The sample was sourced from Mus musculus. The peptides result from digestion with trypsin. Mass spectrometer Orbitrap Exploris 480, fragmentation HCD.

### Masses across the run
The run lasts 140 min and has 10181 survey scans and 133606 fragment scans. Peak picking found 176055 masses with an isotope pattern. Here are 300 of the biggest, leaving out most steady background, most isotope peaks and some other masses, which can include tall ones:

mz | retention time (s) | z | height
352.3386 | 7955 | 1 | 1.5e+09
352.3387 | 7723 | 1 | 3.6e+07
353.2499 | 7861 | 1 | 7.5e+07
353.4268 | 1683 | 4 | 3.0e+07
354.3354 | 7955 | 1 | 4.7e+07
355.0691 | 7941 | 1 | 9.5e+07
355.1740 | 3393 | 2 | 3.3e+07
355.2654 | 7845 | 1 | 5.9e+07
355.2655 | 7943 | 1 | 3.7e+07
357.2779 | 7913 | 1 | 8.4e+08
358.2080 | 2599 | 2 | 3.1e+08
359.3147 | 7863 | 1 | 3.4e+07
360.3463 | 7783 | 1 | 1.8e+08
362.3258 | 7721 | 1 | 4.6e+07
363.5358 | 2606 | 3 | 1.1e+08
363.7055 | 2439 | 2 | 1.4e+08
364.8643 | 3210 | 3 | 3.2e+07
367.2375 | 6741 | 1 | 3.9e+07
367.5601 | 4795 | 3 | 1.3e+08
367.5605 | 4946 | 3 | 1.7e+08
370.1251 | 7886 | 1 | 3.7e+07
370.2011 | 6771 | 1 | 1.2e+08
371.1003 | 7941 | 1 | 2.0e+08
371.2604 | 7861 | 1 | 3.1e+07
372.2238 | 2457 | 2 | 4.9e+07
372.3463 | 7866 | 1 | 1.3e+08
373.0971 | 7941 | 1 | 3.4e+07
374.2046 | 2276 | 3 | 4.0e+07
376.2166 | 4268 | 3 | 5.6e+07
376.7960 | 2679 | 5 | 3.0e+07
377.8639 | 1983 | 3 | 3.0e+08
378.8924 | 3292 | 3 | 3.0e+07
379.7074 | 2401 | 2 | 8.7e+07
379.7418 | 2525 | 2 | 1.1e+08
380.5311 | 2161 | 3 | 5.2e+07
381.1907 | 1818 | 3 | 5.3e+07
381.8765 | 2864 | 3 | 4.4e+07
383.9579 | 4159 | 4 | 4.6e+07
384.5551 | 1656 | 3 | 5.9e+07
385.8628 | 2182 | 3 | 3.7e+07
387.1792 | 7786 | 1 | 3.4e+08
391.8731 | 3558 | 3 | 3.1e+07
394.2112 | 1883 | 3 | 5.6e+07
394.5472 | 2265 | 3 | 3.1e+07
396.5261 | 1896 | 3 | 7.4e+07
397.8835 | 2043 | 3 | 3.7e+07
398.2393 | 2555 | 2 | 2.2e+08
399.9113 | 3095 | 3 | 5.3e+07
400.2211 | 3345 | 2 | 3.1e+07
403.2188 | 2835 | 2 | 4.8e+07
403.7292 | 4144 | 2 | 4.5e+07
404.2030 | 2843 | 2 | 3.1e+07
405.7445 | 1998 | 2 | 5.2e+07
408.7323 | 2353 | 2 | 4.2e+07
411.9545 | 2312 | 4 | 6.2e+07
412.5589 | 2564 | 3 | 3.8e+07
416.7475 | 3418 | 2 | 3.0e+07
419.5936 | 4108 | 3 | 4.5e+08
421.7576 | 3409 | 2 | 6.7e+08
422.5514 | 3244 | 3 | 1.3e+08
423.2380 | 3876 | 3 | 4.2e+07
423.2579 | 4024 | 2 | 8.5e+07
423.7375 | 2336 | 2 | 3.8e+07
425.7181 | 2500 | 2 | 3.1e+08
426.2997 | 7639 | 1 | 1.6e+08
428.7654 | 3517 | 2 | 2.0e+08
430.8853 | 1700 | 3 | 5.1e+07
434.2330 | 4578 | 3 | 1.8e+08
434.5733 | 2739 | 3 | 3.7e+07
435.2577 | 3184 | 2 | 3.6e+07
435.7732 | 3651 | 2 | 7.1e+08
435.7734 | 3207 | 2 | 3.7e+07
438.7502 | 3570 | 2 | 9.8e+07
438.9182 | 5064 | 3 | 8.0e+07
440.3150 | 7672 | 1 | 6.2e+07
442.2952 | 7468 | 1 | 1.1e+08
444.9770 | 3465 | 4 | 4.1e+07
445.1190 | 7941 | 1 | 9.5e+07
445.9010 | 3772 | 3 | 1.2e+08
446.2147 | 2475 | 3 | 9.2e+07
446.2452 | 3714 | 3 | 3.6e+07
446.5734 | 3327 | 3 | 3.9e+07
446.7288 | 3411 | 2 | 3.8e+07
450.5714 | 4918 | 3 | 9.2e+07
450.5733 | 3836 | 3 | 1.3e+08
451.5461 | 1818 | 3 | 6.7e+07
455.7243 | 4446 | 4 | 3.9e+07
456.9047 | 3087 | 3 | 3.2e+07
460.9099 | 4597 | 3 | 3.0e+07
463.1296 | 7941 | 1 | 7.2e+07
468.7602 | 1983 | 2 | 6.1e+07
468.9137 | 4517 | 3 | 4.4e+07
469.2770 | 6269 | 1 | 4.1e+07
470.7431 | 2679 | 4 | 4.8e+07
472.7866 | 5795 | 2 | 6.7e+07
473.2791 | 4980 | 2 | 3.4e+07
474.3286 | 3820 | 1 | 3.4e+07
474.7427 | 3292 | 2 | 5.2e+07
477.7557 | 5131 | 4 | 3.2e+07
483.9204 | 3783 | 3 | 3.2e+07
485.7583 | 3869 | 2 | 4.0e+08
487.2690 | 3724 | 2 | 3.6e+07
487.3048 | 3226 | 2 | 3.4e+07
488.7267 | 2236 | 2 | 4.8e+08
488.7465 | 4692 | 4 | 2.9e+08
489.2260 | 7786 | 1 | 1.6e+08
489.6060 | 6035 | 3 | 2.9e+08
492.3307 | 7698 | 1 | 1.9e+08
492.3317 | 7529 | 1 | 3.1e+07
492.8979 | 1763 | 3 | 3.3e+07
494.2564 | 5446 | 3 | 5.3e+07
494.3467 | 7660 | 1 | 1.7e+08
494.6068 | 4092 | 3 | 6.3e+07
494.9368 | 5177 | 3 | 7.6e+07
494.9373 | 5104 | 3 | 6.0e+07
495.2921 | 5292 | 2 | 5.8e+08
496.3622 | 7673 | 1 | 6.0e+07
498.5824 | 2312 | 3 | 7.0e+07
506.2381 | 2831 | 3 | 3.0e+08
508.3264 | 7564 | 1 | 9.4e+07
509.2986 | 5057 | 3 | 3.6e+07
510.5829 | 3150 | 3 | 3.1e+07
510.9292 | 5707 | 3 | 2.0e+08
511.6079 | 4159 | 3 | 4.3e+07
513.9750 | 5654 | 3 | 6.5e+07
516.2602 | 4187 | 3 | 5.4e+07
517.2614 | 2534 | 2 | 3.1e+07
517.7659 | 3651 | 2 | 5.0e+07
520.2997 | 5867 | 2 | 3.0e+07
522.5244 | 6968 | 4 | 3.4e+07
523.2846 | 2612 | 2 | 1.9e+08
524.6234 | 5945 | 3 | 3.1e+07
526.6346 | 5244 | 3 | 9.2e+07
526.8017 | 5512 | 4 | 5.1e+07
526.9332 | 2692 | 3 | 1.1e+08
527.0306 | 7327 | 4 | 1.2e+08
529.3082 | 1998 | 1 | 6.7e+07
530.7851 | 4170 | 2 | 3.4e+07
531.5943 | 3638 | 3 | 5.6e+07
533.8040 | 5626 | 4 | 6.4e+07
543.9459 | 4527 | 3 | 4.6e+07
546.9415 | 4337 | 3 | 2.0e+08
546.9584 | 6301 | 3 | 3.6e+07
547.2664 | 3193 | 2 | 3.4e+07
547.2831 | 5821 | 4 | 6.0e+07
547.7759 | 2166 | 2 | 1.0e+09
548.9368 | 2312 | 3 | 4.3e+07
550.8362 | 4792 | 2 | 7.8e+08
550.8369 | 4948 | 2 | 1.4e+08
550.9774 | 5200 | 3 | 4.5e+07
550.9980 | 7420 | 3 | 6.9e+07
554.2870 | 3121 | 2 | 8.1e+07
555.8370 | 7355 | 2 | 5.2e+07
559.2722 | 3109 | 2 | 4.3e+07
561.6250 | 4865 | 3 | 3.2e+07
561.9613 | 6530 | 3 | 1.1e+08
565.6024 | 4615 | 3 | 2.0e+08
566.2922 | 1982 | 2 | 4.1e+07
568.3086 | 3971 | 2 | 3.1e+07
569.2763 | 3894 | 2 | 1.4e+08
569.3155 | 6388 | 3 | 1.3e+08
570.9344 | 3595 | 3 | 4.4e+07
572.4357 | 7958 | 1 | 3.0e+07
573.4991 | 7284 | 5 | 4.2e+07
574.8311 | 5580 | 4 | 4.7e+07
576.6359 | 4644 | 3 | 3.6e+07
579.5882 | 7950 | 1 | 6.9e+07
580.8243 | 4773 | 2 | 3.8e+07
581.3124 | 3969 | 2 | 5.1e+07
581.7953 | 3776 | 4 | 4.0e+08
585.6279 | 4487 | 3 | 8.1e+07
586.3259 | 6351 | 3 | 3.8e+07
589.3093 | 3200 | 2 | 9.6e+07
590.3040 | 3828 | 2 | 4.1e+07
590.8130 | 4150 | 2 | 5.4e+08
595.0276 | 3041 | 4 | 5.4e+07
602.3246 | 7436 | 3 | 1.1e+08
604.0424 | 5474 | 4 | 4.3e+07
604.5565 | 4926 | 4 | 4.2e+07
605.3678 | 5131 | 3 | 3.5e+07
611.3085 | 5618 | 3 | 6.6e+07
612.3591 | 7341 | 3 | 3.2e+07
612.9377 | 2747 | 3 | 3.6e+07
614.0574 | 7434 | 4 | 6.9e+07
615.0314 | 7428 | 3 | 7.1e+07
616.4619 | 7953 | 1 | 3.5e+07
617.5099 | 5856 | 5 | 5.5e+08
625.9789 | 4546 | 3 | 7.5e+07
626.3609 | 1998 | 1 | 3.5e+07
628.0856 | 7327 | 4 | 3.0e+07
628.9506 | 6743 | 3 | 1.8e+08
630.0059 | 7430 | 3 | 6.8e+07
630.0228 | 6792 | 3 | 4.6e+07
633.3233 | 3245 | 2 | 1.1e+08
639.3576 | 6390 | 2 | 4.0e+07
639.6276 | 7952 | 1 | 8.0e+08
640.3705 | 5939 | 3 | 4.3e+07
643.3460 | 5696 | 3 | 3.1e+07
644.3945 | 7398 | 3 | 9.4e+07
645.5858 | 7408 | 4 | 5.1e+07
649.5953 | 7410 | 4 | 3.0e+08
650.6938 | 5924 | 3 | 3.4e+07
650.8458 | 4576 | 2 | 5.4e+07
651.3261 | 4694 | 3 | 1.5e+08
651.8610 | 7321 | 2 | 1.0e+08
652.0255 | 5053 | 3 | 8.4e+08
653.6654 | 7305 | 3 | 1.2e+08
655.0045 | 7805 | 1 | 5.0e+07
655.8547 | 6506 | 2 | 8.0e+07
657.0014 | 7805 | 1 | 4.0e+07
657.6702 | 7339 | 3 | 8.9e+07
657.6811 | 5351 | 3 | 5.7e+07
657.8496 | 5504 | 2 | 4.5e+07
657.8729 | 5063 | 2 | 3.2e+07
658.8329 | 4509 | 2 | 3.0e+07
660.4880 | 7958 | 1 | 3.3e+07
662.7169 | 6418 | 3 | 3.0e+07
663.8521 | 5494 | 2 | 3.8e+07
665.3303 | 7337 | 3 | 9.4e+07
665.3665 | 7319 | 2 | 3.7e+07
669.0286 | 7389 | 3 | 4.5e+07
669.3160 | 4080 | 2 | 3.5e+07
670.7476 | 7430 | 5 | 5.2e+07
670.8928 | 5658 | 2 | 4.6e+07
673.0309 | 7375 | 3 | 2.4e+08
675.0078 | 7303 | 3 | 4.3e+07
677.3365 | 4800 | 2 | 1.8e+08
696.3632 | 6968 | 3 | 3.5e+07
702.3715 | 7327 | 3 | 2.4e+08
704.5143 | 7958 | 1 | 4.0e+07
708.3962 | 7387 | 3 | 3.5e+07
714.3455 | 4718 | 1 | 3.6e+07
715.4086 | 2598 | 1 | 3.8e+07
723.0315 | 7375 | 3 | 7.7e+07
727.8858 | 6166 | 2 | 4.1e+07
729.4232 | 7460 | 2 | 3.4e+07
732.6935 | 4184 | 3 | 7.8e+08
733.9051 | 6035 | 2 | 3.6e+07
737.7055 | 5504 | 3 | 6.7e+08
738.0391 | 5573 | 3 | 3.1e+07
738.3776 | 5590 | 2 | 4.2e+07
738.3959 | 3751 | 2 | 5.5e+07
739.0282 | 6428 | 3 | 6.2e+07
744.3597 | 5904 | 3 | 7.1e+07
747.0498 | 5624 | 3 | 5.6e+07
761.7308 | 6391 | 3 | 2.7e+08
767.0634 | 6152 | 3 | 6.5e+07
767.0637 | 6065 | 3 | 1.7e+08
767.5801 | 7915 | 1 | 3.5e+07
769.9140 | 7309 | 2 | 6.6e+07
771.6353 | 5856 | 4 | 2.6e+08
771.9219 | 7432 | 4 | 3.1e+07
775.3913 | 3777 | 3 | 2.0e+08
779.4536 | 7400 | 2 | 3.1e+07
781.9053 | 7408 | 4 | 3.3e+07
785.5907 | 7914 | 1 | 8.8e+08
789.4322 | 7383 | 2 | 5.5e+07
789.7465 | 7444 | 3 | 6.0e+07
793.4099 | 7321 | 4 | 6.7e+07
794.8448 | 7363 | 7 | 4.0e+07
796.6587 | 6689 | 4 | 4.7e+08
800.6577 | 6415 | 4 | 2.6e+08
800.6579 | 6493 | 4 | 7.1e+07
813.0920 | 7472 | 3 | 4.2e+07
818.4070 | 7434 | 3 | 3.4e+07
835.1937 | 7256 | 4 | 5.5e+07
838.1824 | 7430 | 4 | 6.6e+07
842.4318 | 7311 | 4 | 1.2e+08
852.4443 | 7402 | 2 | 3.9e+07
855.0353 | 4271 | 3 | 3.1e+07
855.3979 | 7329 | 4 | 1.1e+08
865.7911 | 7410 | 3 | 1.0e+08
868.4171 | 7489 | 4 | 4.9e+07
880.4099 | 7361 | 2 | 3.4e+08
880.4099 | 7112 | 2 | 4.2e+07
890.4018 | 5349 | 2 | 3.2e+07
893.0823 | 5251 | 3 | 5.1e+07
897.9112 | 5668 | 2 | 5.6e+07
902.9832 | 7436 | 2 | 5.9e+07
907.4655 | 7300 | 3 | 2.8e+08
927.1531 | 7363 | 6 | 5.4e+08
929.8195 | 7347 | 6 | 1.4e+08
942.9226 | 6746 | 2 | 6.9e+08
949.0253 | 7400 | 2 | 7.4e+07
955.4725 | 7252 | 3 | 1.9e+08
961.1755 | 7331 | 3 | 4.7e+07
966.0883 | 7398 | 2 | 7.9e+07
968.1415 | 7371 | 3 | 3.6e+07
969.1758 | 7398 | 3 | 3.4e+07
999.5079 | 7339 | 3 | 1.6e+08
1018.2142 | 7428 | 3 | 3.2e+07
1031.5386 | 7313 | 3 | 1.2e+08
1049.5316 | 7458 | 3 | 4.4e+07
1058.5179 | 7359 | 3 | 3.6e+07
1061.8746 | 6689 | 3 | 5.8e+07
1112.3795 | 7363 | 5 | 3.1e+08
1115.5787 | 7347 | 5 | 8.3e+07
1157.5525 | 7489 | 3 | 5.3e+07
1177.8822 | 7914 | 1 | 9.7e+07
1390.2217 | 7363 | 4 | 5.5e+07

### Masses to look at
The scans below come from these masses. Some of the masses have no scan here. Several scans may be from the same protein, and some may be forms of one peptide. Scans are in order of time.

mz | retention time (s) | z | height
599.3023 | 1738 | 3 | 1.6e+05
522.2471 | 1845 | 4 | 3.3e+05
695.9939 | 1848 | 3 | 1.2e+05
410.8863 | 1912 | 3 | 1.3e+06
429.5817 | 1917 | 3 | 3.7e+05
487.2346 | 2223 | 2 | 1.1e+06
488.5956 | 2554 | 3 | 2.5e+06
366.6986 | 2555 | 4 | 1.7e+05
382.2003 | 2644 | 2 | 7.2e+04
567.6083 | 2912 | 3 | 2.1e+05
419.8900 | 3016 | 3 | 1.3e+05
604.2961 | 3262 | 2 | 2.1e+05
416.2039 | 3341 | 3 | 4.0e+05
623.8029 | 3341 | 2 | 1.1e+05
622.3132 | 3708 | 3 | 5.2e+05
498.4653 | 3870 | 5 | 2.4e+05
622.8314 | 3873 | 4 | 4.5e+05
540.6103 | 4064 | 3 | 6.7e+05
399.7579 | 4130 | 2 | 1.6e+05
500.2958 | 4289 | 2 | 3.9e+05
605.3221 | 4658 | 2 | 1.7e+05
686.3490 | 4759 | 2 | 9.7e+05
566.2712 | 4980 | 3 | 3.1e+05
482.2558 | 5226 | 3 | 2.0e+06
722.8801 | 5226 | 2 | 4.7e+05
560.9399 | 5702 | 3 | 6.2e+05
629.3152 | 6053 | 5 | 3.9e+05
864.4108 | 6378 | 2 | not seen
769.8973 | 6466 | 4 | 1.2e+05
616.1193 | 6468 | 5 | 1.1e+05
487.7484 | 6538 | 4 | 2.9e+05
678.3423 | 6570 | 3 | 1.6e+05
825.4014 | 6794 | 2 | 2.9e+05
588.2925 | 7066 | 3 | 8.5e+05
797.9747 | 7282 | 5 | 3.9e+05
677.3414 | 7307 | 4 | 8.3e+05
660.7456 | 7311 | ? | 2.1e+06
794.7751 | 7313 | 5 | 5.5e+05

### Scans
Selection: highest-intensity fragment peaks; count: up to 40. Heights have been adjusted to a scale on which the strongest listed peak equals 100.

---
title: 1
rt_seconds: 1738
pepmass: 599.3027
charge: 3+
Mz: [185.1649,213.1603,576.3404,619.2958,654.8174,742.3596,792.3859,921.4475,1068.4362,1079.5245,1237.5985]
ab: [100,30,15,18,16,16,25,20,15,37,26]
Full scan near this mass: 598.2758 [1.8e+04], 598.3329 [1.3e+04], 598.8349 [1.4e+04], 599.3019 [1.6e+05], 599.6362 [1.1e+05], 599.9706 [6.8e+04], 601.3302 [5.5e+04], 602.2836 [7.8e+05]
Fragment ions: 576.34 y(5), 921.45 y(8) +TED, 1079.52 y(10) +GT, 1237.60 y(12) +GT, 619.30 y(12)²⁺, 654.82 y(13)²⁺ +A, 792.39 y(16)²⁺ +TSS, 213.16 b(2) +IV, 185.16 a(2)
Peptide call: IVTSSAGTGTTEDTEAKK, 0.90

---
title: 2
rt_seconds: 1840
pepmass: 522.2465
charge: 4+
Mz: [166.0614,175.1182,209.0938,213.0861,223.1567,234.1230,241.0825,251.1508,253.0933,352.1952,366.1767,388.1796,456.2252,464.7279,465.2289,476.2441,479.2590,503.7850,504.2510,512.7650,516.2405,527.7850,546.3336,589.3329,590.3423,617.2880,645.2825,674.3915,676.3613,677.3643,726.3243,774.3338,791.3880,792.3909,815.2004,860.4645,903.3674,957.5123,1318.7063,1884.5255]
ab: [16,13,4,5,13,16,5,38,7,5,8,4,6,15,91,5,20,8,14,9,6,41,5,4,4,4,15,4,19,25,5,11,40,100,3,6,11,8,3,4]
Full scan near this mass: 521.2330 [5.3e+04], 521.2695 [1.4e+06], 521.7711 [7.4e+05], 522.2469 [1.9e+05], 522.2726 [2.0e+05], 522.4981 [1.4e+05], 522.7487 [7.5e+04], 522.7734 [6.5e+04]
Fragment ions: 175.12 y(1) +R, 546.33 y(5), 674.39 y(6) +Q, 860.46 y(8) +DA, 957.51 y(9) +P, 479.26 y(9)²⁺, 527.79 y(10)²⁺ +P, 352.20 y(10)³⁺, 516.24 b(4), 645.28 b(5) +E, 774.33 b(6) +E, 903.37 b(7) +E, 617.29 a(5)
Peptide call: RTEEEEEEPPDAQTAAKR, 0.99
Probably co-isolated: LHDSLATER, 2+, precursor 521.27. Ions: 251.15 b(2), 366.18 b(3), 476.24 y(4), 589.33 y(5), 676.36 y(6), 791.39 y(7)

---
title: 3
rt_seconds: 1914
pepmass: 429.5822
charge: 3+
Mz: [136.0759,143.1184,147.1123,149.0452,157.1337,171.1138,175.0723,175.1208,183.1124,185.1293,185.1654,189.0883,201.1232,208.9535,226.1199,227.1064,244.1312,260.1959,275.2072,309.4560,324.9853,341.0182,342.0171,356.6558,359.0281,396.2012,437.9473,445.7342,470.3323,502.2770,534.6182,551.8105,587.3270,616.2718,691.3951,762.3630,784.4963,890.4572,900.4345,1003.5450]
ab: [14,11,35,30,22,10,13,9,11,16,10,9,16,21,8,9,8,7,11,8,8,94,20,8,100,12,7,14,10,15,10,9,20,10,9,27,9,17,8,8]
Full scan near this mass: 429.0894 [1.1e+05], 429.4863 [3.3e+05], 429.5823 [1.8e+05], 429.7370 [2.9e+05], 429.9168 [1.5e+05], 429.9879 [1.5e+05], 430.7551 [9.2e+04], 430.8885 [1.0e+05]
Fragment ions: 147.11 y(1) +K, 275.21 y(2) +K, 762.36 y(6), 890.46 y(7) +K, 445.73 y(7)²⁺, 1003.55 y(8) +L, 502.28 y(8)²⁺, 551.81 y(9)²⁺ +V, 587.33 y(10)²⁺ +A, 185.13 b(2) +LA, 244.13 y(4)-NH3²⁺, 157.13 a(2)
Peptide call: LAVLKEENDKK, 0.99

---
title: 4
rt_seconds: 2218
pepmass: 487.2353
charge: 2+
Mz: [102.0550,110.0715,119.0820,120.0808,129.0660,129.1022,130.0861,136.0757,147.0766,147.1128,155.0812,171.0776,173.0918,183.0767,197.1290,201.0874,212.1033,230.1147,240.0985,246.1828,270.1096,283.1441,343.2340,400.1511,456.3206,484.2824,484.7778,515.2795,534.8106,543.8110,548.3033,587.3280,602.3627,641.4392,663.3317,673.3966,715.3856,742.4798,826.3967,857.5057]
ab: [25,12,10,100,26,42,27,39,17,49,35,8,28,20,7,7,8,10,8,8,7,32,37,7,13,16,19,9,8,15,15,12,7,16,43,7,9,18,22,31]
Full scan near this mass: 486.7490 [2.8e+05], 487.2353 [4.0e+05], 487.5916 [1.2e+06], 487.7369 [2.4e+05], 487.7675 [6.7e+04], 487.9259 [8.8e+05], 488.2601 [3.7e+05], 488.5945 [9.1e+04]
Fragment ions: 147.11 y(1) +K, 246.18 y(2) +V, 548.30 y(5) +SNT, 663.33 y(6) +D, 826.40 y(7) +Y, 129.10 y(1)-H2O, 130.09 y(1)-NH3, 283.14 a(2), 120.08 imm F, 136.08 imm Y
Peptide call: FYDSNTVK, 0.99

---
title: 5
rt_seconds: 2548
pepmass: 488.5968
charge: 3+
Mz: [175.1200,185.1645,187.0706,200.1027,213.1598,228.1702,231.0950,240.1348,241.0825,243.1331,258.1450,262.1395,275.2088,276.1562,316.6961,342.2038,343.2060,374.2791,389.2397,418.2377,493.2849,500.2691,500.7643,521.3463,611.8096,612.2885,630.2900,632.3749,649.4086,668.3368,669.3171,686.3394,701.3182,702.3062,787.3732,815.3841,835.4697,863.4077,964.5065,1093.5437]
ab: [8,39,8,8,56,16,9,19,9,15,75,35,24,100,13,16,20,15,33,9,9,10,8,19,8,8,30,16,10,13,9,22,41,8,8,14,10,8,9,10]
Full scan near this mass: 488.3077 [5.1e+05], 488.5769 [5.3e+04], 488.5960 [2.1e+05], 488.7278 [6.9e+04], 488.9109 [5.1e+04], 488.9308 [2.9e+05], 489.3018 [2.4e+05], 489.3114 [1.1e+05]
Fragment ions: 275.21 y(2) +KK, 374.28 y(3) +V, 521.35 y(4) +F, 649.41 y(5) +Q, 835.47 y(7) +GE, 418.24 y(7)²⁺, 964.51 y(8) +E, 1093.54 y(9) +E, 611.81 y(10)²⁺ +E, 668.34 y(11)²⁺ +L, 500.27 b(4), 686.34 b(6) +EG, 815.38 b(7) +E, 632.37 y(5)-NH3, 316.70 y(5)-NH3²⁺, 612.29 b(5)-NH3, 669.32 b(6)-NH3
Peptide call: KLEEEGEQFVKK, 0.99

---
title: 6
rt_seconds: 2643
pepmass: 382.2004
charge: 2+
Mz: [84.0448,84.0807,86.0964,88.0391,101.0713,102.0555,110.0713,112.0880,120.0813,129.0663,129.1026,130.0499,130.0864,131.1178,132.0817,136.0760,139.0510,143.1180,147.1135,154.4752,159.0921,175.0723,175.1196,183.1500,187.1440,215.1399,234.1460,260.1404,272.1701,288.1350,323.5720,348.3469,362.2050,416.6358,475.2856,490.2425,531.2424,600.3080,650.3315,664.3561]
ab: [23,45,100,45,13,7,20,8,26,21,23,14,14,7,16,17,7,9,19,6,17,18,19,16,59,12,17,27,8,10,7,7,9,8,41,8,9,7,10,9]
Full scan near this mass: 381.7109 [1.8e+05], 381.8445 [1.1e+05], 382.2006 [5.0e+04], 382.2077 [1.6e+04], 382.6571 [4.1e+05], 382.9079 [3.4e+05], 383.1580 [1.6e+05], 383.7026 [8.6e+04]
Fragment ions: 147.11 y(1) +K, 234.15 y(2) +S, 362.21 y(3) +Q, 475.29 y(4) +L, 175.07 b(2) +SS, 129.10 y(1)-H2O, 130.09 y(1)-NH3, 84.04 imm Q-NH3, 84.08 imm K-NH3, 86.10 imm L/I, 101.07 imm Q
Peptide call: SSGGLQSK, 0.99

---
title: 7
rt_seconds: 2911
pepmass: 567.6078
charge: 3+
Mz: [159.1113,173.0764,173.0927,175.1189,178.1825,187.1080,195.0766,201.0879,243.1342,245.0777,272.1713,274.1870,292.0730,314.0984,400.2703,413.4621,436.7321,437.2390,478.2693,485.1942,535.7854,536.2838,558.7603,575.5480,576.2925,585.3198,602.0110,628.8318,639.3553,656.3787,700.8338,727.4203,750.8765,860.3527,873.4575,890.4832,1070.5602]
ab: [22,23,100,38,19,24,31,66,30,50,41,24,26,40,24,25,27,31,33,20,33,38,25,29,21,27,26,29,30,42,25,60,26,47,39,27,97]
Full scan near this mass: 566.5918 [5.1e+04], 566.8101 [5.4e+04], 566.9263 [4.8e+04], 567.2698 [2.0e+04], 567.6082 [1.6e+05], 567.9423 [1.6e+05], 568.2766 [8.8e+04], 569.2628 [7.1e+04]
Fragment ions: 175.12 y(1) +R, 272.17 y(2) +P, 400.27 y(3) +K, 656.38 y(5) +QQ, 727.42 y(6) +A, 478.27 y(8)²⁺ +DL, 1070.56 y(9) +D, 535.79 y(9)²⁺, 585.32 y(10)²⁺ +V, 628.83 y(11)²⁺ +S, 750.88 y(13)²⁺ +DE, 201.09 b(2) +AE, 639.36 y(5)-NH3, 173.09 a(2), 159.11 int SV-CO, 187.11 int SV, 245.08 int ED, 536.28 y(9)²⁺ isotope
Peptide call: AEDESVDDLAQQKPR, 0.99

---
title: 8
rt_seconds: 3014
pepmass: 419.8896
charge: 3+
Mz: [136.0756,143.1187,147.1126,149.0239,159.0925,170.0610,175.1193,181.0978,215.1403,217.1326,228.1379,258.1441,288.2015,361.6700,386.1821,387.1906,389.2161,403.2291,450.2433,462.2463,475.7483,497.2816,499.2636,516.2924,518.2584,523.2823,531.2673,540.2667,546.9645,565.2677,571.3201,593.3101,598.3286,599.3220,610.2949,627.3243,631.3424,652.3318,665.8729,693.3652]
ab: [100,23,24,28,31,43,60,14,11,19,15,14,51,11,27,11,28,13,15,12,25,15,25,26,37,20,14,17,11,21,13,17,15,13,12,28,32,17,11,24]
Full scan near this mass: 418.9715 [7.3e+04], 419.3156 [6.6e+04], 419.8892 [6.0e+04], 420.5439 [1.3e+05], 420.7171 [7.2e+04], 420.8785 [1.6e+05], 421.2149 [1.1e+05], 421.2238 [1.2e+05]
Fragment ions: 175.12 y(1) +R, 389.22 y(3) +VD, 518.26 y(4) +E, 631.34 y(5) +L, 386.18 b(3) +NRD, 499.26 b(4) +L, 627.32 b(5) +Q, 610.29 b(5)-NH3
Peptide call: NRDLQLEVDR, 0.99

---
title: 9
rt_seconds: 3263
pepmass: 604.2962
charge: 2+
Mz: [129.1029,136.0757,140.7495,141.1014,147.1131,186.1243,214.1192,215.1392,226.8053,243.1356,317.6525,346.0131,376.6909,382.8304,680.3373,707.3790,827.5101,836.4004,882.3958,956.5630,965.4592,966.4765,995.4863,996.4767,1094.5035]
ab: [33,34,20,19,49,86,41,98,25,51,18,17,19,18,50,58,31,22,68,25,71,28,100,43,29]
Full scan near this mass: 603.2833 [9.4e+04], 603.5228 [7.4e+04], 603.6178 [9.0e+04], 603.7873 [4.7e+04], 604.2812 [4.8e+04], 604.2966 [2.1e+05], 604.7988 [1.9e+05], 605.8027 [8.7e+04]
Fragment ions: 147.11 y(1) +K, 707.38 y(6), 965.46 y(8) +EE, 1094.50 y(9) +E, 243.14 b(2) +LE, 129.10 y(1)-H2O, 215.14 a(2)
Peptide call: LEEEGEQFVK, 0.99

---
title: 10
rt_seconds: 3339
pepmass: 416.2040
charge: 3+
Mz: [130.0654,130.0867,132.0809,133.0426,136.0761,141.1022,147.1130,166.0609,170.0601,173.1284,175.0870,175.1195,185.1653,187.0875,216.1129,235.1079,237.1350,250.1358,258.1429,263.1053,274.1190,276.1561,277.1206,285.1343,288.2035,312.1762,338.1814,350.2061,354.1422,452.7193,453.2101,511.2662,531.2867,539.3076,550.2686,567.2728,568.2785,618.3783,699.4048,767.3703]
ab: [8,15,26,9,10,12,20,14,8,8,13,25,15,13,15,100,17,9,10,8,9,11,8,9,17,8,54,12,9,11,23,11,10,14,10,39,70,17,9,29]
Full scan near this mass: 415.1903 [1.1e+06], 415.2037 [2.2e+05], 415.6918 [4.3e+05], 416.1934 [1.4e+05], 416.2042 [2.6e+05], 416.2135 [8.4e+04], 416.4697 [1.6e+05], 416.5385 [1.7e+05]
Fragment ions: 175.12 y(1) +R, 338.18 y(2) +Y, 453.21 y(3) +D, 767.37 y(6) +NSI, 452.72 y(7)²⁺ +H, 216.11 a(2), 136.08 imm Y
Peptide call: GWVHNSIDYR, 0.99

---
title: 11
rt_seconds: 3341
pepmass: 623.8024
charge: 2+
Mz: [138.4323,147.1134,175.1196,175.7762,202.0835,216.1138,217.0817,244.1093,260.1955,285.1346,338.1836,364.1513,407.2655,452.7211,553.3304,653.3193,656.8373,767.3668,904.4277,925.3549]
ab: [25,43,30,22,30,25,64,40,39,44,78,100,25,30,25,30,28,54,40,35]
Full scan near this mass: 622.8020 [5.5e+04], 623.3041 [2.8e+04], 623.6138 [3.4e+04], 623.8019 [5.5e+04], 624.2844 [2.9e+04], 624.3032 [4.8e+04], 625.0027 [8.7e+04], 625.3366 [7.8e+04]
Same neutral mass as scan 10, at another charge and at about the same time. The peaks in common include scan 10's y(1), y(2), y(6) and y(7)²⁺.
Fragment ions: 175.12 y(1) +R, 338.18 y(2) +Y, 653.32 y(5) +SID, 767.37 y(6) +N, 904.43 y(7) +H, 452.72 y(7)²⁺, 244.11 b(2) +GW, 216.11 a(2), 202.08 int NS
Peptide call: GWVHNSIDYR, 0.99

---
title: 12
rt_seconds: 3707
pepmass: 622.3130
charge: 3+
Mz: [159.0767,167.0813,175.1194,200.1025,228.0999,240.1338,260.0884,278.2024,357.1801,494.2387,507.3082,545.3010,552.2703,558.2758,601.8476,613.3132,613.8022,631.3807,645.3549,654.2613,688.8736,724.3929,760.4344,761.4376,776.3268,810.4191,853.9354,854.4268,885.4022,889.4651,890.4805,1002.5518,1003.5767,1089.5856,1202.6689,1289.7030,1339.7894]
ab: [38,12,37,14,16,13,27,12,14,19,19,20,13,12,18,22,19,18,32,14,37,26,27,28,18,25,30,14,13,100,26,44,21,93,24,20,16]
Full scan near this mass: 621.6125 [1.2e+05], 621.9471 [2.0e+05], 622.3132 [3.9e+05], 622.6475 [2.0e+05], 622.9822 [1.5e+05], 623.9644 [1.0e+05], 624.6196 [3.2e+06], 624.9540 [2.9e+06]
Fragment ions: 175.12 y(1) +R, 631.38 y(5), 760.43 y(6) +E, 889.47 y(7) +E, 1002.55 y(8) +I, 1089.59 y(9) +S, 545.30 y(9)²⁺, 1202.67 y(10) +L, 601.85 y(10)²⁺, 1289.70 y(11) +S, 645.35 y(11)²⁺, 688.87 y(12)²⁺ +S, 724.39 y(13)²⁺ +A, 810.42 y(15)²⁺ +GD, 853.94 y(16)²⁺ +S, 159.08 b(2) +AS, 776.33 b(9), 228.10 b(3)-H2O, 260.09 int SGD
Peptide call: ASSGDASSLSIEETNKLR, 0.99

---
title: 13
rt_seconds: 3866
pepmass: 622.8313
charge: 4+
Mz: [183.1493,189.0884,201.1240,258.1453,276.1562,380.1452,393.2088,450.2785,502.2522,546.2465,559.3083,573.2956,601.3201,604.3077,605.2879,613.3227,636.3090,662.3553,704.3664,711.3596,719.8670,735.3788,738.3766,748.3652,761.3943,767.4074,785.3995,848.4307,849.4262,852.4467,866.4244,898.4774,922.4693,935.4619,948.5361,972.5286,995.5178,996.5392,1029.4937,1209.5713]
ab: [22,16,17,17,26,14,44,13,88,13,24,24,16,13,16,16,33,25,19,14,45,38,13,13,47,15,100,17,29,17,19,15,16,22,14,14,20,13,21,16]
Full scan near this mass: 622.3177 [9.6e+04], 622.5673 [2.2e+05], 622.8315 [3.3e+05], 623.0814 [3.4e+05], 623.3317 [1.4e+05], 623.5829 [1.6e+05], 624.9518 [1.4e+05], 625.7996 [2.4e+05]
Fragment ions: 276.16 y(2) +EK, 502.25 y(4) +PE, 601.32 y(5) +V, 785.40 y(7) +PS, 393.21 y(7)²⁺, 898.48 y(8) +L, 995.52 y(9) +P, 767.41 y(22)³⁺, 189.09 b(2) +ST, 546.25 b(6), 852.45 b(17)²⁺, 738.38 b(22)³⁺, 258.15 y(2)-H2O
Peptide call: STGGKDPLSANHSLKPLPSVPEEK, 0.90

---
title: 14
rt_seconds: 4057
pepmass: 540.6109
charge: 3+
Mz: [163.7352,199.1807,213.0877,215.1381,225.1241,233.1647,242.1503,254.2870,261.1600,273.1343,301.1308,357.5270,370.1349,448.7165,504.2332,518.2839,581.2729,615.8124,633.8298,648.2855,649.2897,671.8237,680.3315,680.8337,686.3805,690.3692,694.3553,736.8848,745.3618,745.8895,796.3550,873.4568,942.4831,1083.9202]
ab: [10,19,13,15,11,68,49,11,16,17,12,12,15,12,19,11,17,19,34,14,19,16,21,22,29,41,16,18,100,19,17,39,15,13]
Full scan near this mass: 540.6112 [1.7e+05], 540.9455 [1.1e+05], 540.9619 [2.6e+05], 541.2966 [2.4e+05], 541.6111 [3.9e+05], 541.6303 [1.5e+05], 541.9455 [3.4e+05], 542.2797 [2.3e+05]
Fragment ions: 745.36 y(6), 873.46 y(7) +K, 615.81 y(11)²⁺, 680.33 y(12)²⁺ +E, 736.88 y(13)²⁺ +L, 261.16 b(2) +FL, 671.82 y(12)-NH3²⁺, 233.16 a(2), 680.83 y(12)²⁺ isotope
Peptide call: FLEGNSVKPASWER, 0.90

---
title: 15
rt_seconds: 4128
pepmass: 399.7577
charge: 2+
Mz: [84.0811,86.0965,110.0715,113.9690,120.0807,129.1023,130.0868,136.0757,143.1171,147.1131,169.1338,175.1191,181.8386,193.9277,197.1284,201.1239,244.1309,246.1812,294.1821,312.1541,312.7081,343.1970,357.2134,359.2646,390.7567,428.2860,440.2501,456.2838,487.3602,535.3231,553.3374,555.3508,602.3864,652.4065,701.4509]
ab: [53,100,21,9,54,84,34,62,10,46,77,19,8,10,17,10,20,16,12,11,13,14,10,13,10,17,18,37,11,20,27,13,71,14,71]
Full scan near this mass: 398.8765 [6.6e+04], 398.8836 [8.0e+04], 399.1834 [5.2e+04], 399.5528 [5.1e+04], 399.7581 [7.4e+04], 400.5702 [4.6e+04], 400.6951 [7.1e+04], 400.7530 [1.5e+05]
Fragment ions: 147.11 y(1) +K, 246.18 y(2) +V, 359.26 y(3) +L, 487.36 y(4) +K, 602.39 y(5) +D, 701.45 y(6) +V, 197.13 b(2) +PV, 312.15 b(3) +D, 440.25 b(4) +K, 553.34 b(5) +L, 652.41 b(6) +V, 129.10 y(1)-H2O, 130.09 y(1)-NH3, 535.32 b(5)-H2O, 169.13 a(2), 390.76 prec-H2O²⁺, 244.13 int DK, 343.20 int VDK, 357.21 int DKL, 456.28 int VDKL, 84.08 imm K-NH3, 86.10 imm L/I
Peptide call: PVDKLVK, 0.99

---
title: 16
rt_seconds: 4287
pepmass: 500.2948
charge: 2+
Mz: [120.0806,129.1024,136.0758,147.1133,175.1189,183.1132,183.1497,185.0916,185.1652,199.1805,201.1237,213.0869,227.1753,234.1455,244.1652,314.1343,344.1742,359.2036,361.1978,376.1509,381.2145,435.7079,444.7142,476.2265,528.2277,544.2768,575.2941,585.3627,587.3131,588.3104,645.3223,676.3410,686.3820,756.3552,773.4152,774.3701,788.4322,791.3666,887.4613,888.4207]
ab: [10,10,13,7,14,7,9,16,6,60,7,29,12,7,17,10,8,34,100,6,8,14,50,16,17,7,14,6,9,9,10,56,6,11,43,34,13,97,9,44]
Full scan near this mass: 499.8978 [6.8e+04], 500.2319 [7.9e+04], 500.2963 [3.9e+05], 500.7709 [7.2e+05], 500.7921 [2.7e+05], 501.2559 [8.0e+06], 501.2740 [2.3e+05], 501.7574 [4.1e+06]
Fragment ions: 175.12 y(1) +R, 359.20 y(3) +PS, 587.31 y(5) +ID, 686.38 y(6) +V, 773.42 y(7) +S, 227.18 b(2) +LI, 199.18 a(2)
Peptide call: LISVIDPSR, 0.99
Probably co-isolated: LIETYFSK, 2+, precursor 500.77. Ions: 147.11 y(1), 234.15 y(2), 381.21 y(3), 544.28 y(4), 645.32 y(5), 774.37 y(6)

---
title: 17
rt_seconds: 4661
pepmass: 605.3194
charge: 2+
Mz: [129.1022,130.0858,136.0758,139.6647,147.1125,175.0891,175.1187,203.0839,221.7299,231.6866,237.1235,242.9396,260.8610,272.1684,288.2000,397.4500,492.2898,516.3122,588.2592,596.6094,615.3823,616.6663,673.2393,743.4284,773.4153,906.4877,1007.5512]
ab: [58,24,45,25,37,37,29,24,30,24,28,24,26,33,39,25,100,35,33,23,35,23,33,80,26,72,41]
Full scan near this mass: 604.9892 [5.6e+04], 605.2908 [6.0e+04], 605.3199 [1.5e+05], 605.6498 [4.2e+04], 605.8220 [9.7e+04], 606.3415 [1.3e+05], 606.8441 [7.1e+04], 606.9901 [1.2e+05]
Fragment ions: 175.12 y(1) +R, 288.20 y(2) +L, 516.31 y(4) +VE, 615.38 y(5) +V, 743.43 y(6) +Q, 906.49 y(7) +Y, 1007.55 y(8) +T, 203.08 b(2) +MA, 175.09 a(2), 136.08 imm Y
Peptide call: MATYQVVELR, 0.99

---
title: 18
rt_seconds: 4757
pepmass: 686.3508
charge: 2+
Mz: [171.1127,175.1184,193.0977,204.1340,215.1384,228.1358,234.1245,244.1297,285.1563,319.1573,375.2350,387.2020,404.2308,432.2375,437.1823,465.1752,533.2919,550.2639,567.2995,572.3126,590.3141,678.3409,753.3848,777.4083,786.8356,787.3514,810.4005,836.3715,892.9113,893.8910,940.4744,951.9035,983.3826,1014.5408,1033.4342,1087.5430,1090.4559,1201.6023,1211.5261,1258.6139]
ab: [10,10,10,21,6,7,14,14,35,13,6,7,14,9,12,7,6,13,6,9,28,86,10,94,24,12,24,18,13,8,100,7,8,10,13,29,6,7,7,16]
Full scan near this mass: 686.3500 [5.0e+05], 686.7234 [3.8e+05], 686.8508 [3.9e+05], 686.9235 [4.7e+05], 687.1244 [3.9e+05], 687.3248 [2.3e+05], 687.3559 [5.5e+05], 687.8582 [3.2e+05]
Fragment ions: 175.12 y(1) +R, 375.24 y(3) +SI, 678.34 y(6) +SSE, 777.41 y(7) +V, 940.47 y(8) +Y, 1087.54 y(9) +F, 1258.61 y(11) +GN, 171.11 b(2) +LG, 285.16 b(3) +N
Peptide call: LGNFYVSSESIR, 0.99

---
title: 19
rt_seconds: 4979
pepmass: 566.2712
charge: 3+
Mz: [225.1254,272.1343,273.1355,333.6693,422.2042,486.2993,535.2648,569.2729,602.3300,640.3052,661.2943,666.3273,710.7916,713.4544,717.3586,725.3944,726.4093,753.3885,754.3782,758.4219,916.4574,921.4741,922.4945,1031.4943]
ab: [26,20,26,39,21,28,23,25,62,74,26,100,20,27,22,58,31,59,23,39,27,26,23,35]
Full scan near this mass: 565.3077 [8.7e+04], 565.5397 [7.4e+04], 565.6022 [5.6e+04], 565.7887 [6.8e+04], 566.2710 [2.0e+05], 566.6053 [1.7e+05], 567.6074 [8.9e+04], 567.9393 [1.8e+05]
Fragment ions: 422.20 y(4), 569.27 y(5) +F, 666.33 y(6) +P, 333.67 y(6)²⁺, 272.13 b(2) +DR, 640.31 b(6), 753.39 b(7) +I, 916.46 b(8) +Y, 1031.49 b(9) +D, 602.33 y(6)-CH4SO, 717.36 y(7)-CH4SO, 535.26 b(5)-H2O, 725.39 a(7)
Peptide call: DRPPSSIYDPFAGM[Oxidation]K, 0.99

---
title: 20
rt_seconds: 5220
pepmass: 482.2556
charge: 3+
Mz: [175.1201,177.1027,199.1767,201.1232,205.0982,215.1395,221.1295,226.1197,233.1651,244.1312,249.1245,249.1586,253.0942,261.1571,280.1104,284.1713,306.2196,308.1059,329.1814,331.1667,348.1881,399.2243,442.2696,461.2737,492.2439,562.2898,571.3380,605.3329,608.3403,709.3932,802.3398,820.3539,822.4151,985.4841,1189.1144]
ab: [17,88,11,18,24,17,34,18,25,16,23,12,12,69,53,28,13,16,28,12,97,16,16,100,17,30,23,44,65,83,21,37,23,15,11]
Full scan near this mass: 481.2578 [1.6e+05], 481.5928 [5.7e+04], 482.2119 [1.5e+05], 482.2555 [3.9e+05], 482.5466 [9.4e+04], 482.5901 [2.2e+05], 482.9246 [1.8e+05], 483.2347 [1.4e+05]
Fragment ions: 261.16 y(2) +NK, 348.19 y(3) +S, 461.27 y(4) +L, 608.34 y(5) +F, 709.39 y(6) +T, 329.18 b(3) +AKE, 442.27 b(4) +I, 605.33 b(5) +Y, 244.13 y(2)-NH3, 331.17 y(3)-NH3, 822.42 y(7)-H2O, 985.48 y(8)-H2O, 201.12 int LS, 221.13 int TF-CO, 249.12 int TF
Peptide call: AKEIYMTFLSNK, 0.99

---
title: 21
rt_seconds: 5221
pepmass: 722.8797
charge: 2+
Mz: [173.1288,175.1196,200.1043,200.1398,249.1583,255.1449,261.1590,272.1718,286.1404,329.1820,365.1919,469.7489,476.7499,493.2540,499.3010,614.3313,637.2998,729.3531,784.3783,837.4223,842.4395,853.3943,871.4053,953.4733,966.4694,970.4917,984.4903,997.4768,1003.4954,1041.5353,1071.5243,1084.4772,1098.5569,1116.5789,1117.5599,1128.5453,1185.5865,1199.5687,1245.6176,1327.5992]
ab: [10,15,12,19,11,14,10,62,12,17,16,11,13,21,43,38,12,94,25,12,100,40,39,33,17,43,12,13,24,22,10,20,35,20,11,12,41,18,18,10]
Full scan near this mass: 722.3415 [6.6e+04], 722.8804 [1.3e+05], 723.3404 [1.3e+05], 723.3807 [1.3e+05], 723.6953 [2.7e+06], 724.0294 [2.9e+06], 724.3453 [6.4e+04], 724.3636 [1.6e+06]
Fragment ions: 261.16 y(2) +NK, 1003.50 y(8), 1116.58 y(9) +I, 1245.62 y(10) +E, 200.14 b(2) +AK, 329.18 b(3) +E, 837.42 b(7), 984.49 b(8) +F, 1098.56 y(9)-H2O, 966.47 b(8)-H2O
Peptide call: AKEIYMTFLSNK, 0.99

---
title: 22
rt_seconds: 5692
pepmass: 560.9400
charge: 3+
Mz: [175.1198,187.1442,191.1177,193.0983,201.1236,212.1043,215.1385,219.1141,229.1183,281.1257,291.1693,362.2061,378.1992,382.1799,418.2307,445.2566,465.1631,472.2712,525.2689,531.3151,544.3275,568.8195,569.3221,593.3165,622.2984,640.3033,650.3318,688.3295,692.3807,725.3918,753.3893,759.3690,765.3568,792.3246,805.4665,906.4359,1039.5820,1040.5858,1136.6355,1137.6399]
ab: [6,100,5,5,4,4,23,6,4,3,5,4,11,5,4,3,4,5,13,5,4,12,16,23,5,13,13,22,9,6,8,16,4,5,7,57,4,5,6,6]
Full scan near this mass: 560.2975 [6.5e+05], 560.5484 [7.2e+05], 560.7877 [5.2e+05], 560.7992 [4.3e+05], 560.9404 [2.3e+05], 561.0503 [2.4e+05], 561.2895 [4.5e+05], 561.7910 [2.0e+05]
Compared with scan 19, this peptide measures about 15.99 Da lighter. Shared peaks include that scan's b(6) and b(7). Moved by the same mass: scan 19's y(6) to 650.33.
Fragment ions: 650.33 y(6), 765.36 y(7) +D, 640.30 b(6), 753.39 b(7) +I, 622.30 b(6)-H2O, 725.39 a(7)
Peptide call: DRPPSSIYDPFAGMK, 0.90
Probably co-isolated: LDGYELPNSLPPHLVPPSHR, 4+, precursor 560.30. Ions: 175.12 y(1), 229.12 b(2), 593.32 y(5), 692.38 y(6), 805.47 y(7), 1039.58 y(9), 1136.64 y(10)

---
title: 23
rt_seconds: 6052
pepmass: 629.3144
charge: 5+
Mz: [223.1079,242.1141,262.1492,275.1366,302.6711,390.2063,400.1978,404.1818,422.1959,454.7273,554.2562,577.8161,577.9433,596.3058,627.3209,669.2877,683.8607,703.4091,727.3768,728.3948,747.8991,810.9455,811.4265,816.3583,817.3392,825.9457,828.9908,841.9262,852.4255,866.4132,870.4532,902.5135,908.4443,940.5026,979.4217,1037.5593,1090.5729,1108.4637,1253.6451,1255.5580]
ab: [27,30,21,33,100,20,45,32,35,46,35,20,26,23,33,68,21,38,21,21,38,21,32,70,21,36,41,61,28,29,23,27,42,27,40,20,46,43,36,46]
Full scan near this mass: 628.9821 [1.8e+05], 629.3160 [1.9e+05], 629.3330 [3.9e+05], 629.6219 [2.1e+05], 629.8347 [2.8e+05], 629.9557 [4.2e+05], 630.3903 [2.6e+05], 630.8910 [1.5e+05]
Fragment ions: no assignments
Peptide call: unknown

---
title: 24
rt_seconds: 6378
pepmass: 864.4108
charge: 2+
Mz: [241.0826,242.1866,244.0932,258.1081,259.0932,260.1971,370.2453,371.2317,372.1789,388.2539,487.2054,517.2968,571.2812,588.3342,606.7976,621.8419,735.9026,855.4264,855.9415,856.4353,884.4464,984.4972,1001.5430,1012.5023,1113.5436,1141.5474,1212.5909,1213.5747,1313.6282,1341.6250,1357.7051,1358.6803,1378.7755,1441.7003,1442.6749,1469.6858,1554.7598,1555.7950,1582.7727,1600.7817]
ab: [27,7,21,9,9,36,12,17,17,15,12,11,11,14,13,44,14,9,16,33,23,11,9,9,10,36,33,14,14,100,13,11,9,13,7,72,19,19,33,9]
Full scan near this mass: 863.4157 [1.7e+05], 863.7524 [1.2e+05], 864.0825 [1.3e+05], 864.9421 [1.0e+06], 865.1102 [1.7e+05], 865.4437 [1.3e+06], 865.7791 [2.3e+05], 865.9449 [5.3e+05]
Fragment ions: 1341.63 y(12), 1212.59 b(11), 606.80 b(11)²⁺
Peptide call: WLSENIAHFGGDPER, 0.45

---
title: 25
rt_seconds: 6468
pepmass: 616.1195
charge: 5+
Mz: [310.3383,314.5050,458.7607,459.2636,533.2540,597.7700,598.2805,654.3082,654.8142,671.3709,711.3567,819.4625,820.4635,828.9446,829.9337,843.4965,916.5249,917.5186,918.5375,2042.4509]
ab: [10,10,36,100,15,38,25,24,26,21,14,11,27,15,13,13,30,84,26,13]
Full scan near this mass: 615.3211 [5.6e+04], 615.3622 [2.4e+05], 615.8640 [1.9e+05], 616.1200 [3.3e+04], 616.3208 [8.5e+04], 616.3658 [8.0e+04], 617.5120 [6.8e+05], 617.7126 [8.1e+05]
Fragment ions: 843.50 y(7), 671.37 y(11)²⁺, 828.94 y(13)²⁺ +WE, 533.25 b(9)²⁺, 597.77 b(10)²⁺ +E, 654.31 b(11)²⁺ +L, 654.81 b(11)²⁺ isotope
Peptide call: HAMEQRPSQELLWELQQEKDLLQAR, 0.90

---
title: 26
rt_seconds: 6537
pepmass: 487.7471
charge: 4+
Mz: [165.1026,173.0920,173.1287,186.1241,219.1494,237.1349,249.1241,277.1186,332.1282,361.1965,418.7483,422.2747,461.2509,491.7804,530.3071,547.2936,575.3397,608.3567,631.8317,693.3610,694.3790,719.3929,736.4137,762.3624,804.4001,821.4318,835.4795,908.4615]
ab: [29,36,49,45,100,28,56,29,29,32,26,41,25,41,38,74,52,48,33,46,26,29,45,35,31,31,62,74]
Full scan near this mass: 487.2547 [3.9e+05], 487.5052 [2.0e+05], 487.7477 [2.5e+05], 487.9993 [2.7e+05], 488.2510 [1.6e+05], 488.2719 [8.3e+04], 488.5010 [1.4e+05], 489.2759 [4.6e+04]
Fragment ions: 422.27 y(3) +FKK, 608.36 y(4) +W, 736.41 y(5) +Q, 835.48 y(6) +V, 491.78 y(7)²⁺ +F, 186.12 b(2) +GK, 461.25 b(4) +FQ, 719.39 y(5)-NH3, 547.29 y(8)-H2O²⁺
Peptide call: GKFQDNFEFVQWFKK, 0.99

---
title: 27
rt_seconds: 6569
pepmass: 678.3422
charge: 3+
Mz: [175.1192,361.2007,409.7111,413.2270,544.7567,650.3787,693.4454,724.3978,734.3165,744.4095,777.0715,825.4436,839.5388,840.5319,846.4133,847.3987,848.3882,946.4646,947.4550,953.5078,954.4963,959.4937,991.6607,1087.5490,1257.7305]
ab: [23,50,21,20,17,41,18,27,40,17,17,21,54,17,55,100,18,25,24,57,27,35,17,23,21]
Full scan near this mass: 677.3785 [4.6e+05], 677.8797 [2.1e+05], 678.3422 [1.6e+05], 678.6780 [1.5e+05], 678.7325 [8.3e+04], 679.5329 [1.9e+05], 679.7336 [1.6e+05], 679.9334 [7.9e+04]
Fragment ions: 175.12 y(1) +R, 361.20 y(2) +W, 734.32 y(5) +EED, 847.40 y(6) +L, 946.46 y(7) +V, 846.41 b(7), 959.49 b(8) +I, 1087.55 b(9) +Q
Peptide call: LDRNSPYIQVLEEDWR, 0.90

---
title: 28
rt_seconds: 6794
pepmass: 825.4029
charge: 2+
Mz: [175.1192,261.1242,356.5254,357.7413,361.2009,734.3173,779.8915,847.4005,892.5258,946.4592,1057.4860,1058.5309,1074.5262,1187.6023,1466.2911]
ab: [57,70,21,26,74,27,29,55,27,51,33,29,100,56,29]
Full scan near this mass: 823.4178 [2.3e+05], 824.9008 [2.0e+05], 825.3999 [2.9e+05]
Fragment ions: 175.12 y(1) +R, 361.20 y(2) +W, 734.32 y(5) +EED, 847.40 y(6) +L, 946.46 y(7) +V, 1074.53 y(8) +Q, 1187.60 y(9) +I, 1057.49 y(8)-NH3, 261.12 int PY
Peptide call: NSPYIQVLEEDWR picked at isotope +1, 0.99

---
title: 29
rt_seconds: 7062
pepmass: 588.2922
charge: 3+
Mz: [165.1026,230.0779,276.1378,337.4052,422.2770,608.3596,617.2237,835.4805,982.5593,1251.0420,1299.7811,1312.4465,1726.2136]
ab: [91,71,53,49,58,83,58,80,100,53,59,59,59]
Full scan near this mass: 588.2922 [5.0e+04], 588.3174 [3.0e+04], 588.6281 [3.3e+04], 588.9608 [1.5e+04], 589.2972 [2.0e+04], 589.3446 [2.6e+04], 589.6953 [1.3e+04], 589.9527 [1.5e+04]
Against scan 26, the neutral mass is about 185.10 Da lighter. The peaks in common include that scan's y(3), y(4) and y(6).
Fragment ions: 422.28 y(3) +FKK, 608.36 y(4) +W, 835.48 y(6) +VQ, 982.56 y(7) +F, 276.14 b(2) +FQ, 230.08 int DN
Peptide call: FQDNFEFVQWFKK, 0.90

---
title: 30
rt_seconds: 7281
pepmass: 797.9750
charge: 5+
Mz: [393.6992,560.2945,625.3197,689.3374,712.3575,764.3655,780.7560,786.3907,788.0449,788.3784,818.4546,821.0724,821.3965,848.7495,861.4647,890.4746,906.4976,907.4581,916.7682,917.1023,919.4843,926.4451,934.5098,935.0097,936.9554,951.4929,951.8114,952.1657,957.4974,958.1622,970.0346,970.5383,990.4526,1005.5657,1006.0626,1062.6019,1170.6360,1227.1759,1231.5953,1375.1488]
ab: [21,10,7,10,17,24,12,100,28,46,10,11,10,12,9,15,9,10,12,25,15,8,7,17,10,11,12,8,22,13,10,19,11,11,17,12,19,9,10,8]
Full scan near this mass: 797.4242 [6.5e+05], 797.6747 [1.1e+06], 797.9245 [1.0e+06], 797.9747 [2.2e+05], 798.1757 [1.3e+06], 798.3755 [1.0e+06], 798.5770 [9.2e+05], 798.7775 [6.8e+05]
Fragment ions: 560.29 y(4), 689.34 y(5) +E, 786.39 y(6) +P, 393.70 y(6)²⁺, 990.45 y(8) +GM[Oxidation], 712.36 b(6), 936.96 b(16)²⁺, 764.37 b(20)³⁺, 788.04 b(21)³⁺ +A, 821.07 b(22)³⁺ +V, 916.77 b(25)³⁺ +TGE, 926.45 y(8)-CH4SO, 788.38 b(21)³⁺ isotope, 917.10 b(25)³⁺ isotope
Peptide call: ERPEISPPSDFEHTIHVGFDAVTGEFTGM[Oxidation]PEQWAR, 0.90

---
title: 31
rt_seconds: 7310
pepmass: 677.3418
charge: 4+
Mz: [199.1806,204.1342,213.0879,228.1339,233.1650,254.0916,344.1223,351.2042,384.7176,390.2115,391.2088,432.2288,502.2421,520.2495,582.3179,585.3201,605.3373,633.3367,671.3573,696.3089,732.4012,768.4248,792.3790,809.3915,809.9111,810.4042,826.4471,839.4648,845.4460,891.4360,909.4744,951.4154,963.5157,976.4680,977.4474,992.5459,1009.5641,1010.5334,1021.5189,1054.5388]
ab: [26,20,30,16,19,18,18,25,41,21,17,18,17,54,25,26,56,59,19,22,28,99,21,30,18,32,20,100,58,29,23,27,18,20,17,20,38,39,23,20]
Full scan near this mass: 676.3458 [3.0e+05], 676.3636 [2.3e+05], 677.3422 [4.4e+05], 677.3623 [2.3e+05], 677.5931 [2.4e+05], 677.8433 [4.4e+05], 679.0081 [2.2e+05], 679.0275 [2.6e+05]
Fragment ions: 204.13 y(2) +GK, 351.20 y(3) +F, 810.40 y(8), 909.47 y(9) +V, 1010.53 y(10) +T, 520.25 b(4), 633.34 b(5) +I, 976.47 b(8) +PDM, 792.38 b(13)²⁺, 502.24 b(4)-H2O
Peptide call: RFESIPDMLELDHLTVSGDVTFGK, 0.90

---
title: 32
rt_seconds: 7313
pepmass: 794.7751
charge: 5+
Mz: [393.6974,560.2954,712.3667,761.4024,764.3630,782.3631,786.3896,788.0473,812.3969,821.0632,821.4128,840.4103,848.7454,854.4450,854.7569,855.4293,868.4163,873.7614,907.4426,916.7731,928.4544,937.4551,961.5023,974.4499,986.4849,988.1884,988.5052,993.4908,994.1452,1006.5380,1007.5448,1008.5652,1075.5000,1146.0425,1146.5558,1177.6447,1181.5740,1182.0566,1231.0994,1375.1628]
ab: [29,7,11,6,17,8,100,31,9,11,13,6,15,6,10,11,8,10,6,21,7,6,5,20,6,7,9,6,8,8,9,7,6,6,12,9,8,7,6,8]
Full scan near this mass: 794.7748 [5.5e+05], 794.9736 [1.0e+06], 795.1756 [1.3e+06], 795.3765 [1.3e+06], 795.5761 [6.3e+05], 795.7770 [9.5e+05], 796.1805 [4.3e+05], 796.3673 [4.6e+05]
Compared with scan 30, this peptide measures about 16.00 Da lighter. Shared peaks include scan 30's b(6), b(20)³⁺, b(21)³⁺, b(22)³⁺, b(25)³⁺, y(4), y(6) and y(6)²⁺. Shifted by that mass: that scan's y(8) to 974.45.
Fragment ions: 560.30 y(4), 786.39 y(6) +PE, 393.70 y(6)²⁺, 974.45 y(8) +GM, 1075.50 y(9) +T, 840.41 y(15)²⁺, 712.37 b(6), 993.49 b(9) +PPS, 868.42 b(15)²⁺, 986.48 b(17)²⁺ +HV, 1146.04 b(20)²⁺ +GFD, 764.36 b(20)³⁺, 1181.57 b(21)²⁺ +A, 788.05 b(21)³⁺, 1231.10 b(22)²⁺ +V, 821.06 b(22)³⁺, 854.76 b(23)³⁺ +T, 873.76 b(24)³⁺ +G, 916.77 b(25)³⁺ +E
Peptide call: ERPEISPPSDFEHTIHVGFDAVTGEFTGMPEQWAR, 0.90

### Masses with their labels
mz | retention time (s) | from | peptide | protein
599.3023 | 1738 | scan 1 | IVTSSAGTGTTEDTEAKK | Sarnp
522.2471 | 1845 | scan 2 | RTEEEEEEPPDAQTAAKR | Rgs10
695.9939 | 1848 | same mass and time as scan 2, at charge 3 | RTEEEEEEPPDAQTAAKR | Rgs10
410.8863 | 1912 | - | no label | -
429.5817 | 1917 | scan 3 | LAVLKEENDKK | Baz1b
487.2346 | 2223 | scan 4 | FYDSNTVK | Pak2
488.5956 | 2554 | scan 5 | KLEEEGEQFVKK | Scp2
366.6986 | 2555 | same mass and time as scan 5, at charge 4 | KLEEEGEQFVKK | Scp2
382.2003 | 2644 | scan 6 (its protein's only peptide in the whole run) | SSGGLQSK | Papolg (rests on one peptide)
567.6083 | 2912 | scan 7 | AEDESVDDLAQQKPR | Sart1
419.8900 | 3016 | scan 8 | NRDLQLEVDR | Card9
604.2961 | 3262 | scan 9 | LEEEGEQFVK | Scp2
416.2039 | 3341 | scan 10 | GWVHNSIDYR | Baz1b
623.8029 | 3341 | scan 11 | GWVHNSIDYR | Baz1b
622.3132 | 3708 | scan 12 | ASSGDASSLSIEETNKLR | Sart1
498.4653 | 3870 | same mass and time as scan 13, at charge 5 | STGGKDPLSANHSLKPLPSVPEEK | Pak2
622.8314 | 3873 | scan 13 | STGGKDPLSANHSLKPLPSVPEEK | Pak2
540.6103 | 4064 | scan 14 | FLEGNSVKPASWER | Pik3ap1
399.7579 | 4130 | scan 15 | PVDKLVK | Mapre1
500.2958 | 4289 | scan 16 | LISVIDPSR | Card9
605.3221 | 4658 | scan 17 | MATYQVVELR | Sun2
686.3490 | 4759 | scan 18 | LGNFYVSSESIR | Pik3ap1
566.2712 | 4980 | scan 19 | DRPPSSIYDPFAGM[Oxidation]K | Pik3ap1
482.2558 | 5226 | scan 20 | AKEIYMTFLSNK | Rgs10
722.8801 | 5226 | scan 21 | AKEIYMTFLSNK | Rgs10
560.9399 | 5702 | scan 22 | DRPPSSIYDPFAGMK | Pik3ap1
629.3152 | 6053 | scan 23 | no label | -
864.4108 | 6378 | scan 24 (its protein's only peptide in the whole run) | WLSENIAHFGGDPER (only a guess) | Nlgn2, if the peptide is right (rests on one peptide)
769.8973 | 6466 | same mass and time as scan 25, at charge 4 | HAMEQRPSQELLWELQQEKDLLQAR | Card9
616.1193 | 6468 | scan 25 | HAMEQRPSQELLWELQQEKDLLQAR | Card9
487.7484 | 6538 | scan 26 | GKFQDNFEFVQWFKK | Mapre1
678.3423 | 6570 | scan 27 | LDRNSPYIQVLEEDWR | Card9
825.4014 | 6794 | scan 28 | NSPYIQVLEEDWR picked at isotope +1 | Card9
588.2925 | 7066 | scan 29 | FQDNFEFVQWFKK | Mapre1
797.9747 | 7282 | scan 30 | ERPEISPPSDFEHTIHVGFDAVTGEFTGM[Oxidation]PEQWAR | Pak2
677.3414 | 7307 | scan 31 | RFESIPDMLELDHLTVSGDVTFGK | Ugp2
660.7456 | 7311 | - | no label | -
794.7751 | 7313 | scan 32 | ERPEISPPSDFEHTIHVGFDAVTGEFTGMPEQWAR | Pak2

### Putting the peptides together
- Scans 2, 20 and 21: 2 peptides of Regulator of G-protein signaling 10 (Rgs10, Q9CQE5). These scans cover residues 90-101 and 157-174 of its 181 residues.
- Scans 3, 10 and 11: 2 peptides of Tyrosine-protein kinase BAZ1B (Baz1b, Q9Z277). These scans cover residues 782-792 and 928-937 of its 1479 residues.
- Scans 4, 13, 30 and 32: 3 peptides of Serine/threonine-protein kinase PAK 2 (Pak2, Q8CIN4). These scans cover residues 24-47, 70-104 and 129-136 of its 524 residues.
- Scans 5 and 9: 2 peptides of Sterol carrier protein 2 (Scp2, P32020). These scans cover residues 443-454 of its 547 residues.
- Scans 7 and 12: 2 peptides of U4/U6.U5 tri-snRNP-associated protein 1 (Sart1, Q9Z315). These scans cover residues 110-127 and 317-331 of its 806 residues.
- Scans 8, 16, 25, 27 and 28: 5 peptides of Caspase recruitment domain-containing protein 9 (Card9, A2AIV8). These scans cover residues 21-29, 203-212, 236-260 and 273-288 of its 536 residues.
- Scans 14, 18, 19 and 22: 3 peptides of Phosphoinositide 3-kinase adapter protein 1 (Pik3ap1, Q9EQ32). These scans cover residues 489-502, 566-577 and 587-601 of its 811 residues.
- Scans 15, 26 and 29: 3 peptides of Microtubule-associated protein RP/EB family member 1 (Mapre1, Q61166). These scans cover residues 92-113 of its 268 residues.